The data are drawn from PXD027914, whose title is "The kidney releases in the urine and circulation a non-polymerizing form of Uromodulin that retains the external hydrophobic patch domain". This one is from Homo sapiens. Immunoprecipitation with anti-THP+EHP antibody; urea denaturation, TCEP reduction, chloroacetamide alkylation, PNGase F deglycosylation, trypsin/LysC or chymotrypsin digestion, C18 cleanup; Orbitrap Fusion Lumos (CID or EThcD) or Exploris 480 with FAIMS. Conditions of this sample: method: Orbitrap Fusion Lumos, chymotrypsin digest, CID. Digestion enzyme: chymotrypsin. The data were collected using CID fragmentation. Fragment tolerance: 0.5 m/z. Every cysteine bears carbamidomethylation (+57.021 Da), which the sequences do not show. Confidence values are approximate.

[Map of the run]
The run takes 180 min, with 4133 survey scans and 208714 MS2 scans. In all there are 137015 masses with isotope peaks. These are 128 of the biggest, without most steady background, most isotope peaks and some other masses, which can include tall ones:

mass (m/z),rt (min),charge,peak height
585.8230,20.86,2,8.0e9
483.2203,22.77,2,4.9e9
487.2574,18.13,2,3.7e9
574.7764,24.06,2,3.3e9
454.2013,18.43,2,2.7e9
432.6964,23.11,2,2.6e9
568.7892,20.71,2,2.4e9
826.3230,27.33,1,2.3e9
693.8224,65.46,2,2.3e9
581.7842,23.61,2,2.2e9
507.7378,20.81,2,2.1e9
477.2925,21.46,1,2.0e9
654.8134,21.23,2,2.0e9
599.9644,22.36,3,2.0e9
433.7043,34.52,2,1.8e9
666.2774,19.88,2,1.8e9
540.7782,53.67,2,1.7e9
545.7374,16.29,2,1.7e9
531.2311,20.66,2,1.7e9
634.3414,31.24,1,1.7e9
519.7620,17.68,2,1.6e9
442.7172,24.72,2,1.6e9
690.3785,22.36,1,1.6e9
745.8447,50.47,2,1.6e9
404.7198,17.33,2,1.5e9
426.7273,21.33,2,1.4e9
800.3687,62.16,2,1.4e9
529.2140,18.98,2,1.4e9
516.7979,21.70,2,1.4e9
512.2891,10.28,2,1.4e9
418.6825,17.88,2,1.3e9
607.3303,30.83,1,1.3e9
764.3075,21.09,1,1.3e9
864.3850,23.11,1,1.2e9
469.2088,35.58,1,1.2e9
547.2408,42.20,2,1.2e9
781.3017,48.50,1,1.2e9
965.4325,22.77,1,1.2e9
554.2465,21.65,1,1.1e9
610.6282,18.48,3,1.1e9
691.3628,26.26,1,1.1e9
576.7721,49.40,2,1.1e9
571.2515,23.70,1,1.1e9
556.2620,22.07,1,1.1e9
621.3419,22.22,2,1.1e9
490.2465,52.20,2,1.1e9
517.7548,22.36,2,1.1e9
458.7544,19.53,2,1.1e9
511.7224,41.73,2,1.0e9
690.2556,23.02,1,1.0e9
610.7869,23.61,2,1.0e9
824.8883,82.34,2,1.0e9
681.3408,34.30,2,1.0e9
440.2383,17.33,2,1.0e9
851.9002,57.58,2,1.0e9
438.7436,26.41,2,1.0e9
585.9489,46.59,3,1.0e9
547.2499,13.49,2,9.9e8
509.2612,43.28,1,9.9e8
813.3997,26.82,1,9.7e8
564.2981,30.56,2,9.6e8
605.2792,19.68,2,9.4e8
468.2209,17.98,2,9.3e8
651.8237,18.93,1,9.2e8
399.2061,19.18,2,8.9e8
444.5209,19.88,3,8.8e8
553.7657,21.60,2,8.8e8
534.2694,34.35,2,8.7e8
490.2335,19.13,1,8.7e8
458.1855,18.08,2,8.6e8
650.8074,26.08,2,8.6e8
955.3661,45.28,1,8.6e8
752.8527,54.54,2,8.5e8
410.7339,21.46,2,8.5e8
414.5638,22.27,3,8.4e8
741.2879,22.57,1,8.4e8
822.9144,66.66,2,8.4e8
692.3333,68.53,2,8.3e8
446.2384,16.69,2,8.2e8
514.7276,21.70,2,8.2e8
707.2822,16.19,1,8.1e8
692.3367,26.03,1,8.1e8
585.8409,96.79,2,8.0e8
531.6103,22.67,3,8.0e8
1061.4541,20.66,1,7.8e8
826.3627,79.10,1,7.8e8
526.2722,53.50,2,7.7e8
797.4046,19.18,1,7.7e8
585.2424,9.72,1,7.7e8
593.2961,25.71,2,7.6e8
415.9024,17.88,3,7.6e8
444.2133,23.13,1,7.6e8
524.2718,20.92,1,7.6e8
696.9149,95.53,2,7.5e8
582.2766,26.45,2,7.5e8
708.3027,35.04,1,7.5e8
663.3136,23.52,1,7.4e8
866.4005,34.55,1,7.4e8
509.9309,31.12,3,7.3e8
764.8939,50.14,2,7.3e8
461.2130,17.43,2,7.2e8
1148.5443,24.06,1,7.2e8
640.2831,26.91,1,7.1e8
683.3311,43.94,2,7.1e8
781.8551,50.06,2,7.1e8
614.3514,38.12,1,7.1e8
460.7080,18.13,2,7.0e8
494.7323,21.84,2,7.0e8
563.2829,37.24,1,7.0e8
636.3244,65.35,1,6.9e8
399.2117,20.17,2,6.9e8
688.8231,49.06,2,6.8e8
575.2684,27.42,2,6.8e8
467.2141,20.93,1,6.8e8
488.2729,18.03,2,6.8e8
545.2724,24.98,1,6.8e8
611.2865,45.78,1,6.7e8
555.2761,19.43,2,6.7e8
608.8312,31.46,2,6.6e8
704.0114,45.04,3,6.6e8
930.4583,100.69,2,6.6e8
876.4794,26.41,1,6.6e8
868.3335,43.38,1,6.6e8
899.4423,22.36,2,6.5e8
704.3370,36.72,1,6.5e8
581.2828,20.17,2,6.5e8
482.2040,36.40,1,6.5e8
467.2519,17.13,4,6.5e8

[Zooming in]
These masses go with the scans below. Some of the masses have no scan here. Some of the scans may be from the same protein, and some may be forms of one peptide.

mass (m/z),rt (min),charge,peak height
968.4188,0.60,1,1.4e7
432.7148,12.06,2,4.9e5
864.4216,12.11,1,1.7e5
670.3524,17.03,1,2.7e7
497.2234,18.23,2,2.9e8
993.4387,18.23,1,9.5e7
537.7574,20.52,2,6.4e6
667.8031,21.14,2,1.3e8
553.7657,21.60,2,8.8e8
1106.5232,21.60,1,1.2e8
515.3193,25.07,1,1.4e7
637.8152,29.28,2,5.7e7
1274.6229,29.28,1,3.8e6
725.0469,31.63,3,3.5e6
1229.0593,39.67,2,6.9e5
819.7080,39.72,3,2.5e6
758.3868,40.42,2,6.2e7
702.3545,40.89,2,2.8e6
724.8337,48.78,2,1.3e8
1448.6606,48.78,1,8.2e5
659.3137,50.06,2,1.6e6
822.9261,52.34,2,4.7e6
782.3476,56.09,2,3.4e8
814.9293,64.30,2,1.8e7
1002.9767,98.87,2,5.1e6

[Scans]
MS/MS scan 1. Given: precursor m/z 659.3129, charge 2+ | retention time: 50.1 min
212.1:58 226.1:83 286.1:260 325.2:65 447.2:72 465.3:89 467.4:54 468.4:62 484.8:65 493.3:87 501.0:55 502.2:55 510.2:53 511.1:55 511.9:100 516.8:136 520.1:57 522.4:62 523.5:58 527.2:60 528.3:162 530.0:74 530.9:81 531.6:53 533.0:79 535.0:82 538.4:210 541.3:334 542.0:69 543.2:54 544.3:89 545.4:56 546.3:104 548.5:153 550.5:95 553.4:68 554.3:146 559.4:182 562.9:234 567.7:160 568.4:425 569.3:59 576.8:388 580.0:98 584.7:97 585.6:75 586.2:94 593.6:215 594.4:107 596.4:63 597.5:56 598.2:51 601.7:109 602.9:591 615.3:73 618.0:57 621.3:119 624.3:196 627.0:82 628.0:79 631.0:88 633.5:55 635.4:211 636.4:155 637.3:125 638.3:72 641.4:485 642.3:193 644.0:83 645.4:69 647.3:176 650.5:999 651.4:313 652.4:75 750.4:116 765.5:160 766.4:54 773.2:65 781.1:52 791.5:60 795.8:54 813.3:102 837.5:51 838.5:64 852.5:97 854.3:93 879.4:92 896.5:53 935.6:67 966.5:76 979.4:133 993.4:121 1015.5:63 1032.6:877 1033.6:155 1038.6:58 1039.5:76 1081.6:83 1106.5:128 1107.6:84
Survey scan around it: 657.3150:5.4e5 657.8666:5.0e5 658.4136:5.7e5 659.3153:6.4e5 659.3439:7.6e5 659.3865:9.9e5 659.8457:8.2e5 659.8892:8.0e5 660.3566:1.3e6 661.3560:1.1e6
Annotation: y4 = 493.3, y5 = 621.3, y6 = 750.4, y7 = 879.4, y8 = 993.4, y9 = 1106.5, b2 = 212.1, b3 = 325.2, b5 = 568.4, b10++ = 576.8, p-H2O++ = 650.5, b5 isotope = 569.3, y9 isotope = 1107.6
Sequence: PNLNEEQRNGF (confidence 99%)
Source protein: Immunoglobulin G-binding protein A (spa, P38507, Staphylococcus aureus), a common contaminant

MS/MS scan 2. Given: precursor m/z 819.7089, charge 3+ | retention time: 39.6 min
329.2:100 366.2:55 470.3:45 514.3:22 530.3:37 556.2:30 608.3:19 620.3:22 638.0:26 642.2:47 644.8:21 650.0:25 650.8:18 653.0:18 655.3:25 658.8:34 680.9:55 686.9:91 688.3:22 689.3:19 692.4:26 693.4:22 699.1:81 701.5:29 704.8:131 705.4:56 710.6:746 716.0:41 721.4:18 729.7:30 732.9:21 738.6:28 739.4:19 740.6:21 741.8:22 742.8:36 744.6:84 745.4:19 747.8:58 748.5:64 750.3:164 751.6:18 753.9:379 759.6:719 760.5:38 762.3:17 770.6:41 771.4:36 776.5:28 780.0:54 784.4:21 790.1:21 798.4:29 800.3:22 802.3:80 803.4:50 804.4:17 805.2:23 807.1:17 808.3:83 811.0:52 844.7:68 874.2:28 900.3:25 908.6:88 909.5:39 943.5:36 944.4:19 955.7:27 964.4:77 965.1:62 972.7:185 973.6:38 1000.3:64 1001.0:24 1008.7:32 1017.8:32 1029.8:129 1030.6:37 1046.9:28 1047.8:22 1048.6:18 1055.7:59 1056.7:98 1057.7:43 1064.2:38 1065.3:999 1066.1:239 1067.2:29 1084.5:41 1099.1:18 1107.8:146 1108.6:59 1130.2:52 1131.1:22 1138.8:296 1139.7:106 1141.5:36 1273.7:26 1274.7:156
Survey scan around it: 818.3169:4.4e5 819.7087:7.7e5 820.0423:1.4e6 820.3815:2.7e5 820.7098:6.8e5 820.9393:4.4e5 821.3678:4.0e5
Annotation: y2 = 329.2, y5 = 642.2, y9 = 1141.5, y10++ = 644.8, y19++ = 1107.8, b5 = 530.3, b16++ = 908.6, b17++ = 972.7, b18++ = 1029.8, b18+++ = 686.9, b19++ = 1065.3, b19+++ = 710.6, b20++ = 1138.8, b8-H2O = 808.3, y12-H2O++ or y12-NH3++ = 750.3
Sequence: NESQAPKADNNFNKEQQNAFY (confidence 99%)
Source protein: Immunoglobulin G-binding protein A (spa, P38507, Staphylococcus aureus), a common contaminant

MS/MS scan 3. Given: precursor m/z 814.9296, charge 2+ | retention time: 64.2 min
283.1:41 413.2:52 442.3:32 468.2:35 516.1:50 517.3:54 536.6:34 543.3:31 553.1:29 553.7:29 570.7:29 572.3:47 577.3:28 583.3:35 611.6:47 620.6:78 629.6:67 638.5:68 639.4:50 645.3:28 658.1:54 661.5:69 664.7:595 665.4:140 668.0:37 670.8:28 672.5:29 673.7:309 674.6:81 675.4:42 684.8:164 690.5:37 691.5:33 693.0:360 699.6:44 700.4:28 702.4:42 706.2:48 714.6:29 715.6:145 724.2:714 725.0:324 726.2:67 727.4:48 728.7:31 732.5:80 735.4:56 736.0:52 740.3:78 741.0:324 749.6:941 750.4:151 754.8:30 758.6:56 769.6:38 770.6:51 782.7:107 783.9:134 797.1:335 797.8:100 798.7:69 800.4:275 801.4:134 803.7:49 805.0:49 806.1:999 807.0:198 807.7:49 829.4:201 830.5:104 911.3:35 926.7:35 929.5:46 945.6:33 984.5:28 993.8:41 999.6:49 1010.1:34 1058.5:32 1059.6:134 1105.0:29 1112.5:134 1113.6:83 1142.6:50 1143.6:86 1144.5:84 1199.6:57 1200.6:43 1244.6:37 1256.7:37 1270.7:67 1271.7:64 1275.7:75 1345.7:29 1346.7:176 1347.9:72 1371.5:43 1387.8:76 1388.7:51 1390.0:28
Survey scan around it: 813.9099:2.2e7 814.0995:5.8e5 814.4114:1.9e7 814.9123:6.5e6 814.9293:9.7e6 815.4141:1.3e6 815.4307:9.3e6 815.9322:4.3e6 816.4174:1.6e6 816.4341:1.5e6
Annotation: y5 = 517.3, y6 = 645.3, y7 = 732.5, y8 = 829.4, y10 = 1059.6, y13 = 1387.8, b4 = 442.3, b7 = 800.4, b9 = 984.5, b10 = 1112.5, b11 = 1199.6, b12 = 1270.7, b13++ = 693.0, y4-NH3 = 413.2, b14++ or y14-H2O++ = 749.6, p-H2O++ = 806.1, b7 isotope = 801.4, y8 isotope = 830.5, b10 isotope = 1113.6, b11 isotope = 1200.6, b12 isotope = 1271.7, y13 isotope = 1388.7
Sequence: IQSLKDDPSQSANLL (confidence 99%)
Source protein: Immunoglobulin G-binding protein A (spa, P38507, Staphylococcus aureus), a common contaminant

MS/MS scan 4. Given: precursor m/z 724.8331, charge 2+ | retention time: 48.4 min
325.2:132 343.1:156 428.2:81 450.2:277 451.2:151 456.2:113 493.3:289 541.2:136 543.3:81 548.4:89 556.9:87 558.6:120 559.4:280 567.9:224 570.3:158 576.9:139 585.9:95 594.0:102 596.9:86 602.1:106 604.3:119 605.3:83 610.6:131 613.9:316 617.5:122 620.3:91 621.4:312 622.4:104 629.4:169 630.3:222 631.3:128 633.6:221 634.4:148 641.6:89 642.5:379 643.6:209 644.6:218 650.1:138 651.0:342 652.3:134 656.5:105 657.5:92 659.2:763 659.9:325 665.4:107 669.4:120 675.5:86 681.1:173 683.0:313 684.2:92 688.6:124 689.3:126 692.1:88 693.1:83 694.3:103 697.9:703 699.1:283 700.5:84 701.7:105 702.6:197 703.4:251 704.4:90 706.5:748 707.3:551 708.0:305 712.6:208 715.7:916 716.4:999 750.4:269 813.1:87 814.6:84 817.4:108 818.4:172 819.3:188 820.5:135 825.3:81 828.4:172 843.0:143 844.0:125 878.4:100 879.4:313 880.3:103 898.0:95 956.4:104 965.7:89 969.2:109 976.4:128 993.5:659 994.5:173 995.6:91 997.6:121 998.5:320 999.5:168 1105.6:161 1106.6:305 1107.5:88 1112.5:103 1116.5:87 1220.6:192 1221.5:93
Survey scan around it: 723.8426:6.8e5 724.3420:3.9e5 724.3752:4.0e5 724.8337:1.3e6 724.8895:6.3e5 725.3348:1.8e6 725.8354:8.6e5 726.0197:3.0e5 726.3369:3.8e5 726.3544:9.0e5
Against scan 1, the neutral mass is about 131.04 Da heavier. Recurring here: that scan's y4, y5, y6, y7, y8 and y9. Moved by the same mass, divided by the ion's charge: scan 1's b2 to 343.1 (b3 here), b3 to 456.2 (b4 here), b10++ to 642.5 (b11++ here).
Annotation: y4 = 493.3, y5 = 621.4, y6 = 750.4, y7 = 879.4, y8 = 993.5, y9 = 1106.6, y10 = 1220.6, y11++ = 659.2, b3 = 343.1, b4 = 456.2, b5 = 570.3, b7 = 828.4, b8 = 956.4, b9 = 1112.5, b10++ = 613.9, b11++ = 642.5, y5-NH3 = 604.3, y8-NH3 = 976.4, b3-H2O = 325.2, a4 = 428.2, p-H2O++ = 715.7, y5 isotope = 622.4, y7 isotope = 880.3, y8 isotope = 994.5, y9 isotope = 1107.5, y10 isotope = 1221.5
Sequence: MPNLNEEQRNGF (confidence 99%)
Source protein: Immunoglobulin G-binding protein A (spa, P38507, Staphylococcus aureus), a common contaminant

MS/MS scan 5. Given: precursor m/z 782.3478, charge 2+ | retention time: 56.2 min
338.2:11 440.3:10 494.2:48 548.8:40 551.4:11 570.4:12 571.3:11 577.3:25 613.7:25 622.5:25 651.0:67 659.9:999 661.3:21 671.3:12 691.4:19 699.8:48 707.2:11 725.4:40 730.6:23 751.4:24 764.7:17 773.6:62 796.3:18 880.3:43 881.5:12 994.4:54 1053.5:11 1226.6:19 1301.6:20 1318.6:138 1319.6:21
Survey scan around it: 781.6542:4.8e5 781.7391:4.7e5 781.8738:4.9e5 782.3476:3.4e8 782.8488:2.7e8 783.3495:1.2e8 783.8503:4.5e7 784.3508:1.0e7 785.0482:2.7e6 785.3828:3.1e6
Annotation: y3 = 338.2, y4 = 494.2, y5 = 622.5, y6 = 751.4, y7 = 880.3, y8 = 994.4, y11 = 1318.6, y11++ = 659.9, y12++ = 725.4, b10 = 1226.6, b12++ = 699.8, y11-NH3 = 1301.6, y11-H2O++ = 651.0, p-H2O++ = 773.6, y7 isotope = 881.5, y11 isotope = 1319.6
Sequence: NMPNLNEEQRN(+0.98)GF (confidence 98%)
Source protein: Immunoglobulin G-binding protein A (spa, P38507, Staphylococcus aureus), a common contaminant

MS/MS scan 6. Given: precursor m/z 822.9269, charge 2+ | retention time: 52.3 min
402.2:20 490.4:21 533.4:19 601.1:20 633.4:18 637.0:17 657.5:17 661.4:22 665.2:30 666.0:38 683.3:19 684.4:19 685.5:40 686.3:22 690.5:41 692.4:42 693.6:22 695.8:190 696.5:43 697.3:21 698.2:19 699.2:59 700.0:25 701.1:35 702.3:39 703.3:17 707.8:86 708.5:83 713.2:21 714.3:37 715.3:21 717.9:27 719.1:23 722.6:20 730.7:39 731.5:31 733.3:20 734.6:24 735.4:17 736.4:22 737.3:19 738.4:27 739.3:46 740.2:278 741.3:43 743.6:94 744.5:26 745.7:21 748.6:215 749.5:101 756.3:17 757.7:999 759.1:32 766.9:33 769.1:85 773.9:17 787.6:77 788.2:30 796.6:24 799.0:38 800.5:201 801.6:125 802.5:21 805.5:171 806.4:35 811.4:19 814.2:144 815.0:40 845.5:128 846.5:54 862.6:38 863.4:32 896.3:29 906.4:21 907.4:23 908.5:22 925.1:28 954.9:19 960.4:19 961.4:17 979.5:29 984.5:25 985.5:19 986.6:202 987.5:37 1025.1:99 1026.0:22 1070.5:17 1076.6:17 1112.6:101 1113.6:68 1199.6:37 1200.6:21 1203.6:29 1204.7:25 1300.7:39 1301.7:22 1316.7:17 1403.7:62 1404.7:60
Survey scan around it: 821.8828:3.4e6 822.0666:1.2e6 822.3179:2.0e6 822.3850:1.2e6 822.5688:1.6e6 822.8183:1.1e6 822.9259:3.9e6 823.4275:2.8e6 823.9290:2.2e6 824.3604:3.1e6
Annotation: y6 = 661.4, y8 = 845.5, y11 = 1203.6, y13 = 1403.7, b6 = 685.5, b7 = 800.5, b9 = 984.5, b10 = 1112.6, b11 = 1199.6, b12 = 1300.7, b14++ or y14-H2O++ = 757.7, p-H2O++ = 814.2, b6 isotope = 686.3, b7 isotope = 801.6, y8 isotope = 846.5, b9 isotope = 985.5, b10 isotope = 1113.6, b11 isotope = 1200.6, y11 isotope = 1204.7, b12 isotope = 1301.7, y13 isotope = 1404.7
Sequence: IQSLKDDPSQSTNVL (confidence 99%)
Source protein: Immunoglobulin G-binding protein A (spa, P38507, Staphylococcus aureus), a common contaminant

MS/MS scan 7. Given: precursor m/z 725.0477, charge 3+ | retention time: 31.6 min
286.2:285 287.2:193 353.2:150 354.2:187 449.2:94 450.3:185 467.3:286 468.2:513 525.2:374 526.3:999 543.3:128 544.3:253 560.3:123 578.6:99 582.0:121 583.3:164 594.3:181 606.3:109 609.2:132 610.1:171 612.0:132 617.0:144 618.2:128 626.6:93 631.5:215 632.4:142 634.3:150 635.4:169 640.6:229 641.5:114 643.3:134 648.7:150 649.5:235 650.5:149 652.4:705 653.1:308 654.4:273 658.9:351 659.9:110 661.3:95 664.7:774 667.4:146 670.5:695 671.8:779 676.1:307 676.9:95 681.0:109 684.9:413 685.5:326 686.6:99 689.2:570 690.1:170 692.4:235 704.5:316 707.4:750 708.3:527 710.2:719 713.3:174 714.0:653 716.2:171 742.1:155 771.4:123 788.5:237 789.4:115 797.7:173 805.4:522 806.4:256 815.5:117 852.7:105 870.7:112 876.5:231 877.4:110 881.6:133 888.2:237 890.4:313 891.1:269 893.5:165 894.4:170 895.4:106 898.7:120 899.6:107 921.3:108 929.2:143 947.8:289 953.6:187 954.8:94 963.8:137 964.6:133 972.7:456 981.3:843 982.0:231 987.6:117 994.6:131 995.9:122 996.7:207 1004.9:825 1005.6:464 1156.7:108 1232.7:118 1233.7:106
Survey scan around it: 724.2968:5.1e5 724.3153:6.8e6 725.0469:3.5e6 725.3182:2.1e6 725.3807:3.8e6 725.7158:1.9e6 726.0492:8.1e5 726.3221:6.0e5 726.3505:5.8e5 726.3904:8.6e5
Annotation: y7 = 805.4, y8 = 876.5, y14+++ = 526.3, y15++ = 852.7, y16++ = 888.2, y18++ = 981.3, b9 = 953.6, b12++ = 649.5, b13++ = 684.9, b15++ = 797.7, b17++ = 890.4, b18++ = 947.8, b19++ = 1004.9, y7 isotope = 806.4, y8 isotope = 877.4, b9 isotope = 954.8
Sequence: VLGEAKKLNESQAPKADNNF (confidence 99%)
Source protein: Immunoglobulin G-binding protein A (spa, P38507, Staphylococcus aureus), a common contaminant

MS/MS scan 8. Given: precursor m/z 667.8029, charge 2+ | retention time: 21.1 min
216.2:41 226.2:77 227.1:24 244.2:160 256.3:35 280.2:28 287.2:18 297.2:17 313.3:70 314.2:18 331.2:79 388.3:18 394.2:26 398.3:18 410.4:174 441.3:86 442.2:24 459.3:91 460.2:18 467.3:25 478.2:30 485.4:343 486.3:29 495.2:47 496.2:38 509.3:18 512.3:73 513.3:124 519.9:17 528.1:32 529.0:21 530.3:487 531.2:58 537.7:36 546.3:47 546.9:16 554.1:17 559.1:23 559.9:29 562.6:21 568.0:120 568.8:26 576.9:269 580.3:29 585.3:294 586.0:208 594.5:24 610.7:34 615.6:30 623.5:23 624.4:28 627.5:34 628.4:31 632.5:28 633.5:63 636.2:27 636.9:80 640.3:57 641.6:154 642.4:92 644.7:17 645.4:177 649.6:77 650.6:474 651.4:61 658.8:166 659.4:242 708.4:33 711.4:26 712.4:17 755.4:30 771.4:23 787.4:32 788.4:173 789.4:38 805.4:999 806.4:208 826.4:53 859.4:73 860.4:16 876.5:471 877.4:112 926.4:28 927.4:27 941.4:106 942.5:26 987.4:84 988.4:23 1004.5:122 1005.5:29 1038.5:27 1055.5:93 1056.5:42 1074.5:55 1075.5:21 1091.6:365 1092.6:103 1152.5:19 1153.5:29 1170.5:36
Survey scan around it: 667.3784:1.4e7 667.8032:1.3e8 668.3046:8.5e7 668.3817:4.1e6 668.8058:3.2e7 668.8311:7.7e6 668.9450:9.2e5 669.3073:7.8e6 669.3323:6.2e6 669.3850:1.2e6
Against scan 7, the neutral mass is about 838.53 Da lighter. Recurring here: scan 7's y7 and y8. Shifted by that mass, divided by the ion's charge: that scan's b19++ to 585.3 (b11++ here).
Annotation: y2 = 280.2, y3 = 394.2, y4 = 509.3, y5 = 580.3, y6 = 708.4, y7 = 805.4, y8 = 876.5, y9 = 1004.5, y10 = 1091.6, y10++ = 546.3, b2 = 244.2, b3 = 331.2, b4 = 459.3, b5 = 530.3, b6 = 627.5, b7 = 755.4, b8 = 826.4, b9 = 941.4, b10 = 1055.5, b11++ = 585.3, y7-H2O = 787.4, y7-NH3 = 788.4, y8-NH3 = 859.4, y9-NH3 = 987.4, y10-NH3 = 1074.5, b2-H2O = 226.2, b4-H2O = 441.3, b5-H2O = 512.3, b5-NH3 = 513.3, b10-NH3 = 1038.5, b11-NH3 = 1152.5, a2 = 216.2, p-H2O++ = 658.8, b4 isotope = 460.2, b5 isotope = 531.2, y7-NH3 isotope = 789.4, y7 isotope = 806.4, y8-NH3 isotope = 860.4, y8 isotope = 877.4, b9 isotope = 942.5, y9-NH3 isotope = 988.4, y9 isotope = 1005.5, b10 isotope = 1056.5, y10-NH3 isotope = 1075.5, y10 isotope = 1092.6
Sequence: NESQAPKADNNF (confidence 99%)
Source protein: Immunoglobulin G-binding protein A (spa, P38507, Staphylococcus aureus), a common contaminant

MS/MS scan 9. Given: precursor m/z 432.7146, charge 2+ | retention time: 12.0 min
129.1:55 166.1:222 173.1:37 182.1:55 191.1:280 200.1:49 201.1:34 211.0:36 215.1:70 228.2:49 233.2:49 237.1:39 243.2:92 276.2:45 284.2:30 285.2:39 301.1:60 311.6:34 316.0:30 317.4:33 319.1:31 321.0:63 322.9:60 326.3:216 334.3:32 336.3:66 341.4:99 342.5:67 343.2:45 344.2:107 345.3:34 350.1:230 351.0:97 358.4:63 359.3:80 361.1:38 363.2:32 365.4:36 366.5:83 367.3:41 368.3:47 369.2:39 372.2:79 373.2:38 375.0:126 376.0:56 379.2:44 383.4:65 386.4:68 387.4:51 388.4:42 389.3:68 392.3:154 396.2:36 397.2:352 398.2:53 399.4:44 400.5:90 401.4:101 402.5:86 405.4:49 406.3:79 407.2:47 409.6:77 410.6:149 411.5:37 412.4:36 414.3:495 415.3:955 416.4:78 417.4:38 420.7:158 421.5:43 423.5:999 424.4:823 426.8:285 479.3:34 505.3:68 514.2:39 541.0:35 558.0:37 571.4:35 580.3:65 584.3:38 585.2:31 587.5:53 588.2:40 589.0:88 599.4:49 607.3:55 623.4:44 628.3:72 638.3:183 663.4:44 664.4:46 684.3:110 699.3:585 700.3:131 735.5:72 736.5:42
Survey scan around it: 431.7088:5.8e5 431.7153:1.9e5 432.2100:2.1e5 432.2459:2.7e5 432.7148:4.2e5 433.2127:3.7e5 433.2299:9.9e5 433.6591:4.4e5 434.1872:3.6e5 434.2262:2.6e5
Annotation: y1 = 166.1, y2 = 237.1, y5 = 607.3, b4 = 514.2, b5 = 628.3, b6 = 699.3, p-H2O++ = 423.5, b6 isotope = 700.3
Sequence: KEQQNAF (confidence 99%)
Source protein: Immunoglobulin G-binding protein A (spa, P38507, Staphylococcus aureus), a common contaminant

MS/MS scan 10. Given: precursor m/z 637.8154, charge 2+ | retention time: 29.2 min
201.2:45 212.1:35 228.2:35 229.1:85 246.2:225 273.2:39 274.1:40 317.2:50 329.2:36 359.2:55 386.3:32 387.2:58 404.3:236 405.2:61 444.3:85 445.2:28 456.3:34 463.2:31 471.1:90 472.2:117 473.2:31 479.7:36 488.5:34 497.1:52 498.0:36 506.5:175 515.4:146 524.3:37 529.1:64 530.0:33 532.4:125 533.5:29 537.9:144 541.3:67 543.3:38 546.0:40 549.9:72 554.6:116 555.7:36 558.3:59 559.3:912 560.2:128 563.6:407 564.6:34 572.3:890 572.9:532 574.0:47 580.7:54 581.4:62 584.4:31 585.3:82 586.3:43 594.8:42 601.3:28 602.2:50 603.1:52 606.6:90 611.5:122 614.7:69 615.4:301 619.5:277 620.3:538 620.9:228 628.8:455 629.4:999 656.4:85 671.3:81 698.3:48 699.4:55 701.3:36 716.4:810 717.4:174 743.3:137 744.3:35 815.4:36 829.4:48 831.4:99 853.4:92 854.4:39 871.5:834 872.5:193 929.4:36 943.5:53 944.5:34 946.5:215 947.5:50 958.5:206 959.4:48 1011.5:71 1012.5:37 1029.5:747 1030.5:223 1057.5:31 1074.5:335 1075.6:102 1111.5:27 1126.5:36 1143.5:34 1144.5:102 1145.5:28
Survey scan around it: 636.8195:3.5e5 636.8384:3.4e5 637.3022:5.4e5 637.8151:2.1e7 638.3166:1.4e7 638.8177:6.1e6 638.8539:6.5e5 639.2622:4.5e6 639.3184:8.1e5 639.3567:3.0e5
Annotation: y2 = 246.2, y3 = 317.2, y4 = 404.3, y5 = 532.4, y7 = 716.4, y8 = 831.4, y9 = 946.5, y10 = 1074.5, y10++ = 537.9, b2 = 201.2, b3 = 329.2, b4 = 444.3, b5 = 559.3, b6 = 656.4, b7 = 743.3, b8 = 871.5, b9 = 958.5, b10 = 1029.5, b10++ = 515.4, b11 = 1143.5, b11++ = 572.3, y2-H2O = 228.2, y2-NH3 = 229.1, y4-H2O = 386.3, y4-NH3 = 387.2, y6-H2O = 601.3, y7-H2O = 698.3, y7-NH3 = 699.4, y9-NH3 = 929.4, y10-NH3 = 1057.5, y11-H2O++ = 585.3, b5-H2O = 541.3, b8-H2O = 853.4, b10-H2O = 1011.5, b11-NH3 = 1126.5, p-H2O++ = 628.8, y4 isotope = 405.2, b4 isotope = 445.2, y5 isotope = 533.5, b5 isotope = 560.2, y7 isotope = 717.4, b7 isotope = 744.3, b8 isotope = 872.5, y9 isotope = 947.5, b9 isotope = 959.4, b10 isotope = 1030.5, y10 isotope = 1075.6
Sequence: SLKDDPSQSANL (confidence 99%)
Source protein: Immunoglobulin G-binding protein A (spa, P38507, Staphylococcus aureus), a common contaminant

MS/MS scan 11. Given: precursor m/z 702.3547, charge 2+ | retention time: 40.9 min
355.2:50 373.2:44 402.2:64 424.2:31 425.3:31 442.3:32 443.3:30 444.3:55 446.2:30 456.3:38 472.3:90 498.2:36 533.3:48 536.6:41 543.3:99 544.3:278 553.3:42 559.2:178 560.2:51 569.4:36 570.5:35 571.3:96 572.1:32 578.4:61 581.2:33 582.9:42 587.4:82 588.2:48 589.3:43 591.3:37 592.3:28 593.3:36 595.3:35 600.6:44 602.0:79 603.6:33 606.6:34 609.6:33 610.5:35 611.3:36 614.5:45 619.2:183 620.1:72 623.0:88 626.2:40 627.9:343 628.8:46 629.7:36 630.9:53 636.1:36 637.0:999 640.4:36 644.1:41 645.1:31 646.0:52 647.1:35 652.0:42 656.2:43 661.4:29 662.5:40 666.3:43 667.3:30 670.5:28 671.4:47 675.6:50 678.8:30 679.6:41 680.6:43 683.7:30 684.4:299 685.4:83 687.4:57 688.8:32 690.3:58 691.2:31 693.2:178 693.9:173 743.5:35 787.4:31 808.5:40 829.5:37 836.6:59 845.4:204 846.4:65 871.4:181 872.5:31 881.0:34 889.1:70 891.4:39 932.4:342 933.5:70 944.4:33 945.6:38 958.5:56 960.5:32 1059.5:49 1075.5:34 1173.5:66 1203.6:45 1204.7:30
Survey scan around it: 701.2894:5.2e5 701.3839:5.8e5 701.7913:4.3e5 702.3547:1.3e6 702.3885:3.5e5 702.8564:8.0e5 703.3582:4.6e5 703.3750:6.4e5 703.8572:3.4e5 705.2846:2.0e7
Compared with scan 6, the neutral mass is about 241.14 Da lighter. Recurring here: scan 6's y6, y8 and y11. Shifted by that mass: that scan's b6 to 444.3 (b4 here), b7 to 559.2 (b5 here), b9 to 743.5 (b7 here), b10 to 871.4 (b8 here), b11 to 958.5 (b9 here).
Annotation: y4 = 446.2, y5 = 533.3, y6 = 661.4, y8 = 845.4, y9 = 960.5, y10 = 1075.5, y11 = 1203.6, b4 = 444.3, b5 = 559.2, b6 = 656.2, b7 = 743.5, b8 = 871.4, b9 = 958.5, b10 = 1059.5, b11 = 1173.5, b11++ = 587.4, b12++ = 637.0, b12-H2O++ = 627.9, p-H2O++ = 693.2, b5 isotope = 560.2, y8 isotope = 846.4, b8 isotope = 872.5, y11 isotope = 1204.7
Sequence: SLKDDPSQSTNVL (confidence 99%)
Source protein: Immunoglobulin G-binding protein A (spa, P38507, Staphylococcus aureus), a common contaminant

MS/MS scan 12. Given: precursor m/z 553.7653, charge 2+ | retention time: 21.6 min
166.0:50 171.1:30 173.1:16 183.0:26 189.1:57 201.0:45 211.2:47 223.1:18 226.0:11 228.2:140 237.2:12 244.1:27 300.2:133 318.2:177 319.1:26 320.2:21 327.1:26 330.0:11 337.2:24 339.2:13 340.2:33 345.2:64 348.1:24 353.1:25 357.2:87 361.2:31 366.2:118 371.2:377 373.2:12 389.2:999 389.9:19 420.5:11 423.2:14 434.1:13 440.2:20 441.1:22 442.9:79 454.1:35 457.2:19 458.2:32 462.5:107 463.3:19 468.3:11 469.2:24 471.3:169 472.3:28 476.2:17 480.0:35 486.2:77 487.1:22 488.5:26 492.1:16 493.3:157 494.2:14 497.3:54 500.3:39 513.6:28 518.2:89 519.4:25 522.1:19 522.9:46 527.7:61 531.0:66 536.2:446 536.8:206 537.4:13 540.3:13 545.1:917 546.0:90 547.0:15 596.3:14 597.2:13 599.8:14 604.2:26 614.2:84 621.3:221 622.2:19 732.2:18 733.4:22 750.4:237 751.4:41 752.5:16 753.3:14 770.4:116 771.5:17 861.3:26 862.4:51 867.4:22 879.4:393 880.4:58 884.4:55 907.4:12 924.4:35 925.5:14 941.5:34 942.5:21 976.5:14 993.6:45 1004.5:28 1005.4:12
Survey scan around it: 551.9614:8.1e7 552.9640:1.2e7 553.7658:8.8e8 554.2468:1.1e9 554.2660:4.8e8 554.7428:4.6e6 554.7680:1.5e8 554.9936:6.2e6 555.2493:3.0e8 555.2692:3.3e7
Relative to scan 1, the neutral mass is about 211.10 Da lighter. Recurring here: scan 1's y4, y5, y6, y7 and y8. Shifted by that mass, divided by the ion's charge: that scan's b5 to 357.2 (b3 here), b10++ to 471.3 (b8++ here).
Annotation: y1 = 166.0, y3 = 337.2, y4 = 493.3, y5 = 621.3, y6 = 750.4, y7 = 879.4, y7++ = 440.2, y8 = 993.6, b2 = 228.2, b3 = 357.2, b4 = 486.2, b5 = 614.2, b6 = 770.4, b7 = 884.4, b8 = 941.5, b8++ = 471.3, y6-NH3 = 733.4, y7-H2O = 861.3, y7-NH3 = 862.4, b2-NH3 = 211.2, b3-NH3 = 340.2, b4-NH3 = 469.2, b7-NH3 = 867.4, b8-NH3 = 924.4, a4 = 458.2, p-H2O++ = 545.1, b4 isotope = 487.1, y4 isotope = 494.2, y5 isotope = 622.2, y6 isotope = 751.4, b6 isotope = 771.5, y7 isotope = 880.4, b8-NH3 isotope = 925.5, b8 isotope = 942.5
Sequence: LNEEQRNGF (confidence 99%)
Source protein: Immunoglobulin G-binding protein A (spa, P38507, Staphylococcus aureus), a common contaminant

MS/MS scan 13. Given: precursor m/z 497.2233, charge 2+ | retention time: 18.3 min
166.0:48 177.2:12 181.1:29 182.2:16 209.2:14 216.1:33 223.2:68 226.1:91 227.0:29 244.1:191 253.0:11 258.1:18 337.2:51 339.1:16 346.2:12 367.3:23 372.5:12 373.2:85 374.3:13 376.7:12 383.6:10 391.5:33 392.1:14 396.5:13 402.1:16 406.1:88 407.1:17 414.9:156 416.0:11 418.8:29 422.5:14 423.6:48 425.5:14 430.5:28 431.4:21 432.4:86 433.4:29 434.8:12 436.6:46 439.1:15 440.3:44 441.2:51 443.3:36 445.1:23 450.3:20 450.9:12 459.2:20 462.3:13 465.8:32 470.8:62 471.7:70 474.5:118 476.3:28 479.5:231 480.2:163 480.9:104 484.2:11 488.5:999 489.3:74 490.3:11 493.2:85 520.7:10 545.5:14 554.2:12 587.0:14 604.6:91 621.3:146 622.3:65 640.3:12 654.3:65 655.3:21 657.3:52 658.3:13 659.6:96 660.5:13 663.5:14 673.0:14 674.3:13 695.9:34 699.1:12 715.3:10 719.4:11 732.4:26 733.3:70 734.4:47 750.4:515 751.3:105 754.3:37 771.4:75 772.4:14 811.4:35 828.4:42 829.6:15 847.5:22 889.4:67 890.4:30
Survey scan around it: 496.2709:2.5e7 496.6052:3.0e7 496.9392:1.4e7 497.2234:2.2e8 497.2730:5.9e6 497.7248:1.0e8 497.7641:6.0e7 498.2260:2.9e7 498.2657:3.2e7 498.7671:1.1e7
Relative to scan 12, this peptide measures about 113.08 Da lighter. Shared peaks include that scan's y1, y3, y4, y5, y6 and y7++. Shifted by that mass: scan 12's b3 to 244.1 (b2 here), b4 to 373.2 (b3 here), b6 to 657.3 (b5 here), b7 to 771.4 (b6 here), b8 to 828.4 (b7 here).
Annotation: y1 = 166.0, y2 = 223.2, y3 = 337.2, y4 = 493.2, y5 = 621.3, y6 = 750.4, y7++ = 440.3, b2 = 244.1, b3 = 373.2, b5 = 657.3, b6 = 771.4, b7 = 828.4, b7++ = 414.9, y4-NH3 = 476.3, y6-H2O = 732.4, y6-NH3 = 733.3, b2-H2O = 226.1, b6-NH3 = 754.3, b7-NH3 = 811.4, a2 = 216.1, p-H2O++ = 488.5, b3 isotope = 374.3, y5 isotope = 622.3, b5 isotope = 658.3, y6 isotope = 751.3, b6 isotope = 772.4, b7 isotope = 829.6
Sequence: NEEQRNGF (confidence 99%)
Source protein: Immunoglobulin G-binding protein A (spa, P38507, Staphylococcus aureus), a common contaminant

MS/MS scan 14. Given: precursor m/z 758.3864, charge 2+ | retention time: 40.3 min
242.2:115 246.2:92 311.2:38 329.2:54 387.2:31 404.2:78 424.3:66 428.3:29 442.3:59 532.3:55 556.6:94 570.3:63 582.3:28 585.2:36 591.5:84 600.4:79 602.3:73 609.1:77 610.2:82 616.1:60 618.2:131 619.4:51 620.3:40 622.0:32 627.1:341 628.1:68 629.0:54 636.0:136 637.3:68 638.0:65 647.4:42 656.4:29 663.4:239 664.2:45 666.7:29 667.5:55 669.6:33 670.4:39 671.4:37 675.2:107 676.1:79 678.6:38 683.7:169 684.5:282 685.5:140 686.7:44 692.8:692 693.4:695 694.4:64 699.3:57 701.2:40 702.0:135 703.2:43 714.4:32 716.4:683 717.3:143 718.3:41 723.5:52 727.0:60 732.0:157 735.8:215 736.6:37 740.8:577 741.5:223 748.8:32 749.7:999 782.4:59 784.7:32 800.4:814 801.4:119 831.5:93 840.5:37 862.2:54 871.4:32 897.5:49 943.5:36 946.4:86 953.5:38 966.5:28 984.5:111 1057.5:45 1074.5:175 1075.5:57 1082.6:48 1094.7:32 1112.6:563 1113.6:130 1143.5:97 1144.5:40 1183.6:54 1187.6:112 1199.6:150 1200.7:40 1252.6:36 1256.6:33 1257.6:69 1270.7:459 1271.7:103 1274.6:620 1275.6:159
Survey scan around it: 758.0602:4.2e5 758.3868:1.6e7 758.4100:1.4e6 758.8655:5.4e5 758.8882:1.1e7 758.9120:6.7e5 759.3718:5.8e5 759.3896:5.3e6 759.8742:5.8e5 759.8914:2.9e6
Compared with scan 3, this peptide measures about 113.09 Da lighter. Recurring here: scan 3's b4, b7, b9, b10, b11 and b12. Moved by the same mass: that scan's y5 to 404.2 (y4 here), y6 to 532.3 (y5 here), y8 to 716.4 (y7 here), y10 to 946.4 (y9 here), y13 to 1274.6 (y12 here).
Annotation: y2 = 246.2, y4 = 404.2, y5 = 532.3, y7 = 716.4, y8 = 831.5, y9 = 946.4, y10 = 1074.5, y11 = 1187.6, y12 = 1274.6, y13++ = 702.0, b2 = 242.2, b3 = 329.2, b4 = 442.3, b5 = 570.3, b7 = 800.4, b8 = 897.5, b9 = 984.5, b10 = 1112.6, b11 = 1199.6, b12 = 1270.7, b12++ = 636.0, y4-NH3 = 387.2, y6-NH3 = 602.3, y7-NH3 = 699.3, y10-NH3 = 1057.5, y12-H2O = 1256.6, b3-H2O = 311.2, b4-H2O = 424.3, b7-H2O = 782.4, b9-H2O = 966.5, b12-H2O = 1252.6, b13++ or y13-H2O++ = 692.8, p-H2O++ = 749.7, y7 isotope = 717.3, b7 isotope = 801.4, y10 isotope = 1075.5, b10 isotope = 1113.6, b11 isotope = 1200.7, b12 isotope = 1271.7, y12 isotope = 1275.6
Sequence: IQSLKDDPSQSANL (confidence 99%)
Source protein: Immunoglobulin G-binding protein A (spa, P38507, Staphylococcus aureus), a common contaminant

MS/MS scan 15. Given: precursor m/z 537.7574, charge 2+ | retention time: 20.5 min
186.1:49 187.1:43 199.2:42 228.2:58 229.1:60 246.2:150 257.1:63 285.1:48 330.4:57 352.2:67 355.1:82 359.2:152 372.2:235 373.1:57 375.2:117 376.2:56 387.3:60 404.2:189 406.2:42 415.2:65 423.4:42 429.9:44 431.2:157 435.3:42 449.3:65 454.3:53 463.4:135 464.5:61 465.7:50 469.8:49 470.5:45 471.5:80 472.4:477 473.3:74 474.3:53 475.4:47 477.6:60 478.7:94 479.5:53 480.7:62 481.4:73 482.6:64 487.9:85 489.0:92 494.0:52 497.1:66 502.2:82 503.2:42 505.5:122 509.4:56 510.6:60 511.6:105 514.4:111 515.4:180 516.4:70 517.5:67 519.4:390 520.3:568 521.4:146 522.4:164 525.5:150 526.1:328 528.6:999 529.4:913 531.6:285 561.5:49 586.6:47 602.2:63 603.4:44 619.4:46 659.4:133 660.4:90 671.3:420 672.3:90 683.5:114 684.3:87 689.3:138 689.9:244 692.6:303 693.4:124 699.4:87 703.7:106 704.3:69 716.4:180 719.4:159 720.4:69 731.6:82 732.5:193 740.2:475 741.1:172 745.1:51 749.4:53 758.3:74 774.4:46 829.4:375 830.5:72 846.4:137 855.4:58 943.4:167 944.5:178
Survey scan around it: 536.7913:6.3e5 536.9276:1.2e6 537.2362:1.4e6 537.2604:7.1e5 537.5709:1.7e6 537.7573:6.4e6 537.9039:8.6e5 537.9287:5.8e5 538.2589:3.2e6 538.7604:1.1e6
Relative to scan 10, the neutral mass is about 200.12 Da lighter. Recurring here: that scan's y2, y4 and y7. Moved by the same mass: scan 10's b5 to 359.2 (b3 here), b8 to 671.3 (b6 here), b9 to 758.3 (b7 here), b10 to 829.4 (b8 here), b11 to 943.4 (b9 here).
Annotation: y2 = 246.2, y4 = 404.2, y7 = 716.4, b3 = 359.2, b6 = 671.3, b7 = 758.3, b8 = 829.4, b9 = 943.4, b9++ = 472.4, y2-H2O = 228.2, y2-NH3 = 229.1, y6-NH3 = 602.2, y7-NH3 = 699.4, p-H2O++ = 528.6, b6 isotope = 672.3, b8 isotope = 830.5
Sequence: KDDPSQSANL (confidence 99%)
Source protein: Immunoglobulin G-binding protein A (spa, P38507, Staphylococcus aureus), a common contaminant

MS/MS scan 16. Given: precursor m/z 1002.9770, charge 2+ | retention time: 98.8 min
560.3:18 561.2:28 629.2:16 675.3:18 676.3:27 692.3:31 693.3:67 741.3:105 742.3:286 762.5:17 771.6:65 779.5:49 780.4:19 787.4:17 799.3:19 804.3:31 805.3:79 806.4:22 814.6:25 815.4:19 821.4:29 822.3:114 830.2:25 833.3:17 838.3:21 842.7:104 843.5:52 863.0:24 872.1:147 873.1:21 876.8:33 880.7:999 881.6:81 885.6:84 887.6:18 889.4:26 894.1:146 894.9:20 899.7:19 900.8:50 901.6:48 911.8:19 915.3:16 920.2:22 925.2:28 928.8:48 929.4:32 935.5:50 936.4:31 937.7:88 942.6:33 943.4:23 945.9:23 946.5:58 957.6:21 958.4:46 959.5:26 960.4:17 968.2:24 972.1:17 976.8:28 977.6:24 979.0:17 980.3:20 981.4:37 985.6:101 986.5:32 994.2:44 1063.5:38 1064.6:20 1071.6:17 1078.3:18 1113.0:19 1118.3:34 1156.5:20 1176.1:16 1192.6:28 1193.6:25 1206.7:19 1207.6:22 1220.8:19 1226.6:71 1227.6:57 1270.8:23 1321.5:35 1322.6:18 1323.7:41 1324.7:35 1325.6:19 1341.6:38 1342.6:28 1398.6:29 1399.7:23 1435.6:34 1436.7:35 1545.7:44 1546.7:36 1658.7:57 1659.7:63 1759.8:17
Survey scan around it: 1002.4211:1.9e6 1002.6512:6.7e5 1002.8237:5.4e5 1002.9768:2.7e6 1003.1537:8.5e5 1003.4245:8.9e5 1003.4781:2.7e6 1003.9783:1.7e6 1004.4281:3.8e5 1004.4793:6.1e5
Relative to scan 5, this peptide measures about 441.26 Da heavier. Recurring here: that scan's b10. Moved by the same mass: that scan's y3 to 779.5 (y7 here), y4 to 935.5 (y8 here), y5 to 1063.5 (y9 here), y6 to 1192.6 (y10 here), y7 to 1321.5 (y11 here).
Annotation: y7 = 779.5, y8 = 935.5, y9 = 1063.5, y10 = 1192.6, y11 = 1321.5, y12 = 1435.6, y15++ = 880.7, b10 = 1226.6, b11 = 1341.6, b12 = 1398.6, b13 = 1545.7, b14 = 1658.7, b15++ = 894.1, b11-H2O = 1323.7, b16++ or y16-NH3++ = 937.7, y7 isotope = 780.4, y8 isotope = 936.4, y9 isotope = 1064.6, y10 isotope = 1193.6, b10 isotope = 1227.6, y11 isotope = 1322.6, b11 isotope = 1342.6, b12 isotope = 1399.7, y12 isotope = 1436.7, b13 isotope = 1546.7, b14 isotope = 1659.7
Sequence: NMPNLNEEQRN(+0.98)GFIQSL (confidence 98%)
Source protein: Immunoglobulin G-binding protein A (spa, P38507, Staphylococcus aureus), a common contaminant

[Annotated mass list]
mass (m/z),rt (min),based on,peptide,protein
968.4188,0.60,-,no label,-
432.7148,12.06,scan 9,KEQQNAF,"spa of Staphylococcus aureus, a contaminant"
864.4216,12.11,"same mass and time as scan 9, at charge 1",KEQQNAF,"spa of Staphylococcus aureus, a contaminant"
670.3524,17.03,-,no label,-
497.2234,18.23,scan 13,NEEQRNGF,"spa of Staphylococcus aureus, a contaminant"
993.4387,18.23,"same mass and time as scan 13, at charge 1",NEEQRNGF,"spa of Staphylococcus aureus, a contaminant"
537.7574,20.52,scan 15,KDDPSQSANL,"spa of Staphylococcus aureus, a contaminant"
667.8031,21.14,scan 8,NESQAPKADNNF,"spa of Staphylococcus aureus, a contaminant"
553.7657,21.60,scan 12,LNEEQRNGF,"spa of Staphylococcus aureus, a contaminant"
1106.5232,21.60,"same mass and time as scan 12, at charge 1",LNEEQRNGF,"spa of Staphylococcus aureus, a contaminant"
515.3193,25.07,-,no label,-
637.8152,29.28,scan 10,SLKDDPSQSANL,"spa of Staphylococcus aureus, a contaminant"
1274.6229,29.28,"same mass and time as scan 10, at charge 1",SLKDDPSQSANL,"spa of Staphylococcus aureus, a contaminant"
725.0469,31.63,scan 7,VLGEAKKLNESQAPKADNNF,"spa of Staphylococcus aureus, a contaminant"
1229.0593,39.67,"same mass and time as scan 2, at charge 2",NESQAPKADNNFNKEQQNAFY,"spa of Staphylococcus aureus, a contaminant"
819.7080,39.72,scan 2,NESQAPKADNNFNKEQQNAFY,"spa of Staphylococcus aureus, a contaminant"
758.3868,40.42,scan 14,IQSLKDDPSQSANL,"spa of Staphylococcus aureus, a contaminant"
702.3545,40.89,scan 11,SLKDDPSQSTNVL,"spa of Staphylococcus aureus, a contaminant"
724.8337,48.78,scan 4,MPNLNEEQRNGF,"spa of Staphylococcus aureus, a contaminant"
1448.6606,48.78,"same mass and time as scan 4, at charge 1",MPNLNEEQRNGF,"spa of Staphylococcus aureus, a contaminant"
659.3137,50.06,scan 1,PNLNEEQRNGF,"spa of Staphylococcus aureus, a contaminant"
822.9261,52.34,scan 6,IQSLKDDPSQSTNVL,"spa of Staphylococcus aureus, a contaminant"
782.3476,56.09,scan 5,NMPNLNEEQRN(+0.98)GF,"spa of Staphylococcus aureus, a contaminant"
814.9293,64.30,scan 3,IQSLKDDPSQSANLL,"spa of Staphylococcus aureus, a contaminant"
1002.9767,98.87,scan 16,NMPNLNEEQRN(+0.98)GFIQSL,"spa of Staphylococcus aureus, a contaminant"

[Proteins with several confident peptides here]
- Scans 1, 2, 3, 4, 5, 6, 7, 8, 9, 10, 11, 12, 13, 14, 15 and 16: 16 peptides of Immunoglobulin G-binding protein A (spa, P38507, Staphylococcus aureus), a common contaminant. These scans cover residues 113-167 and 184-198 of its 508 residues.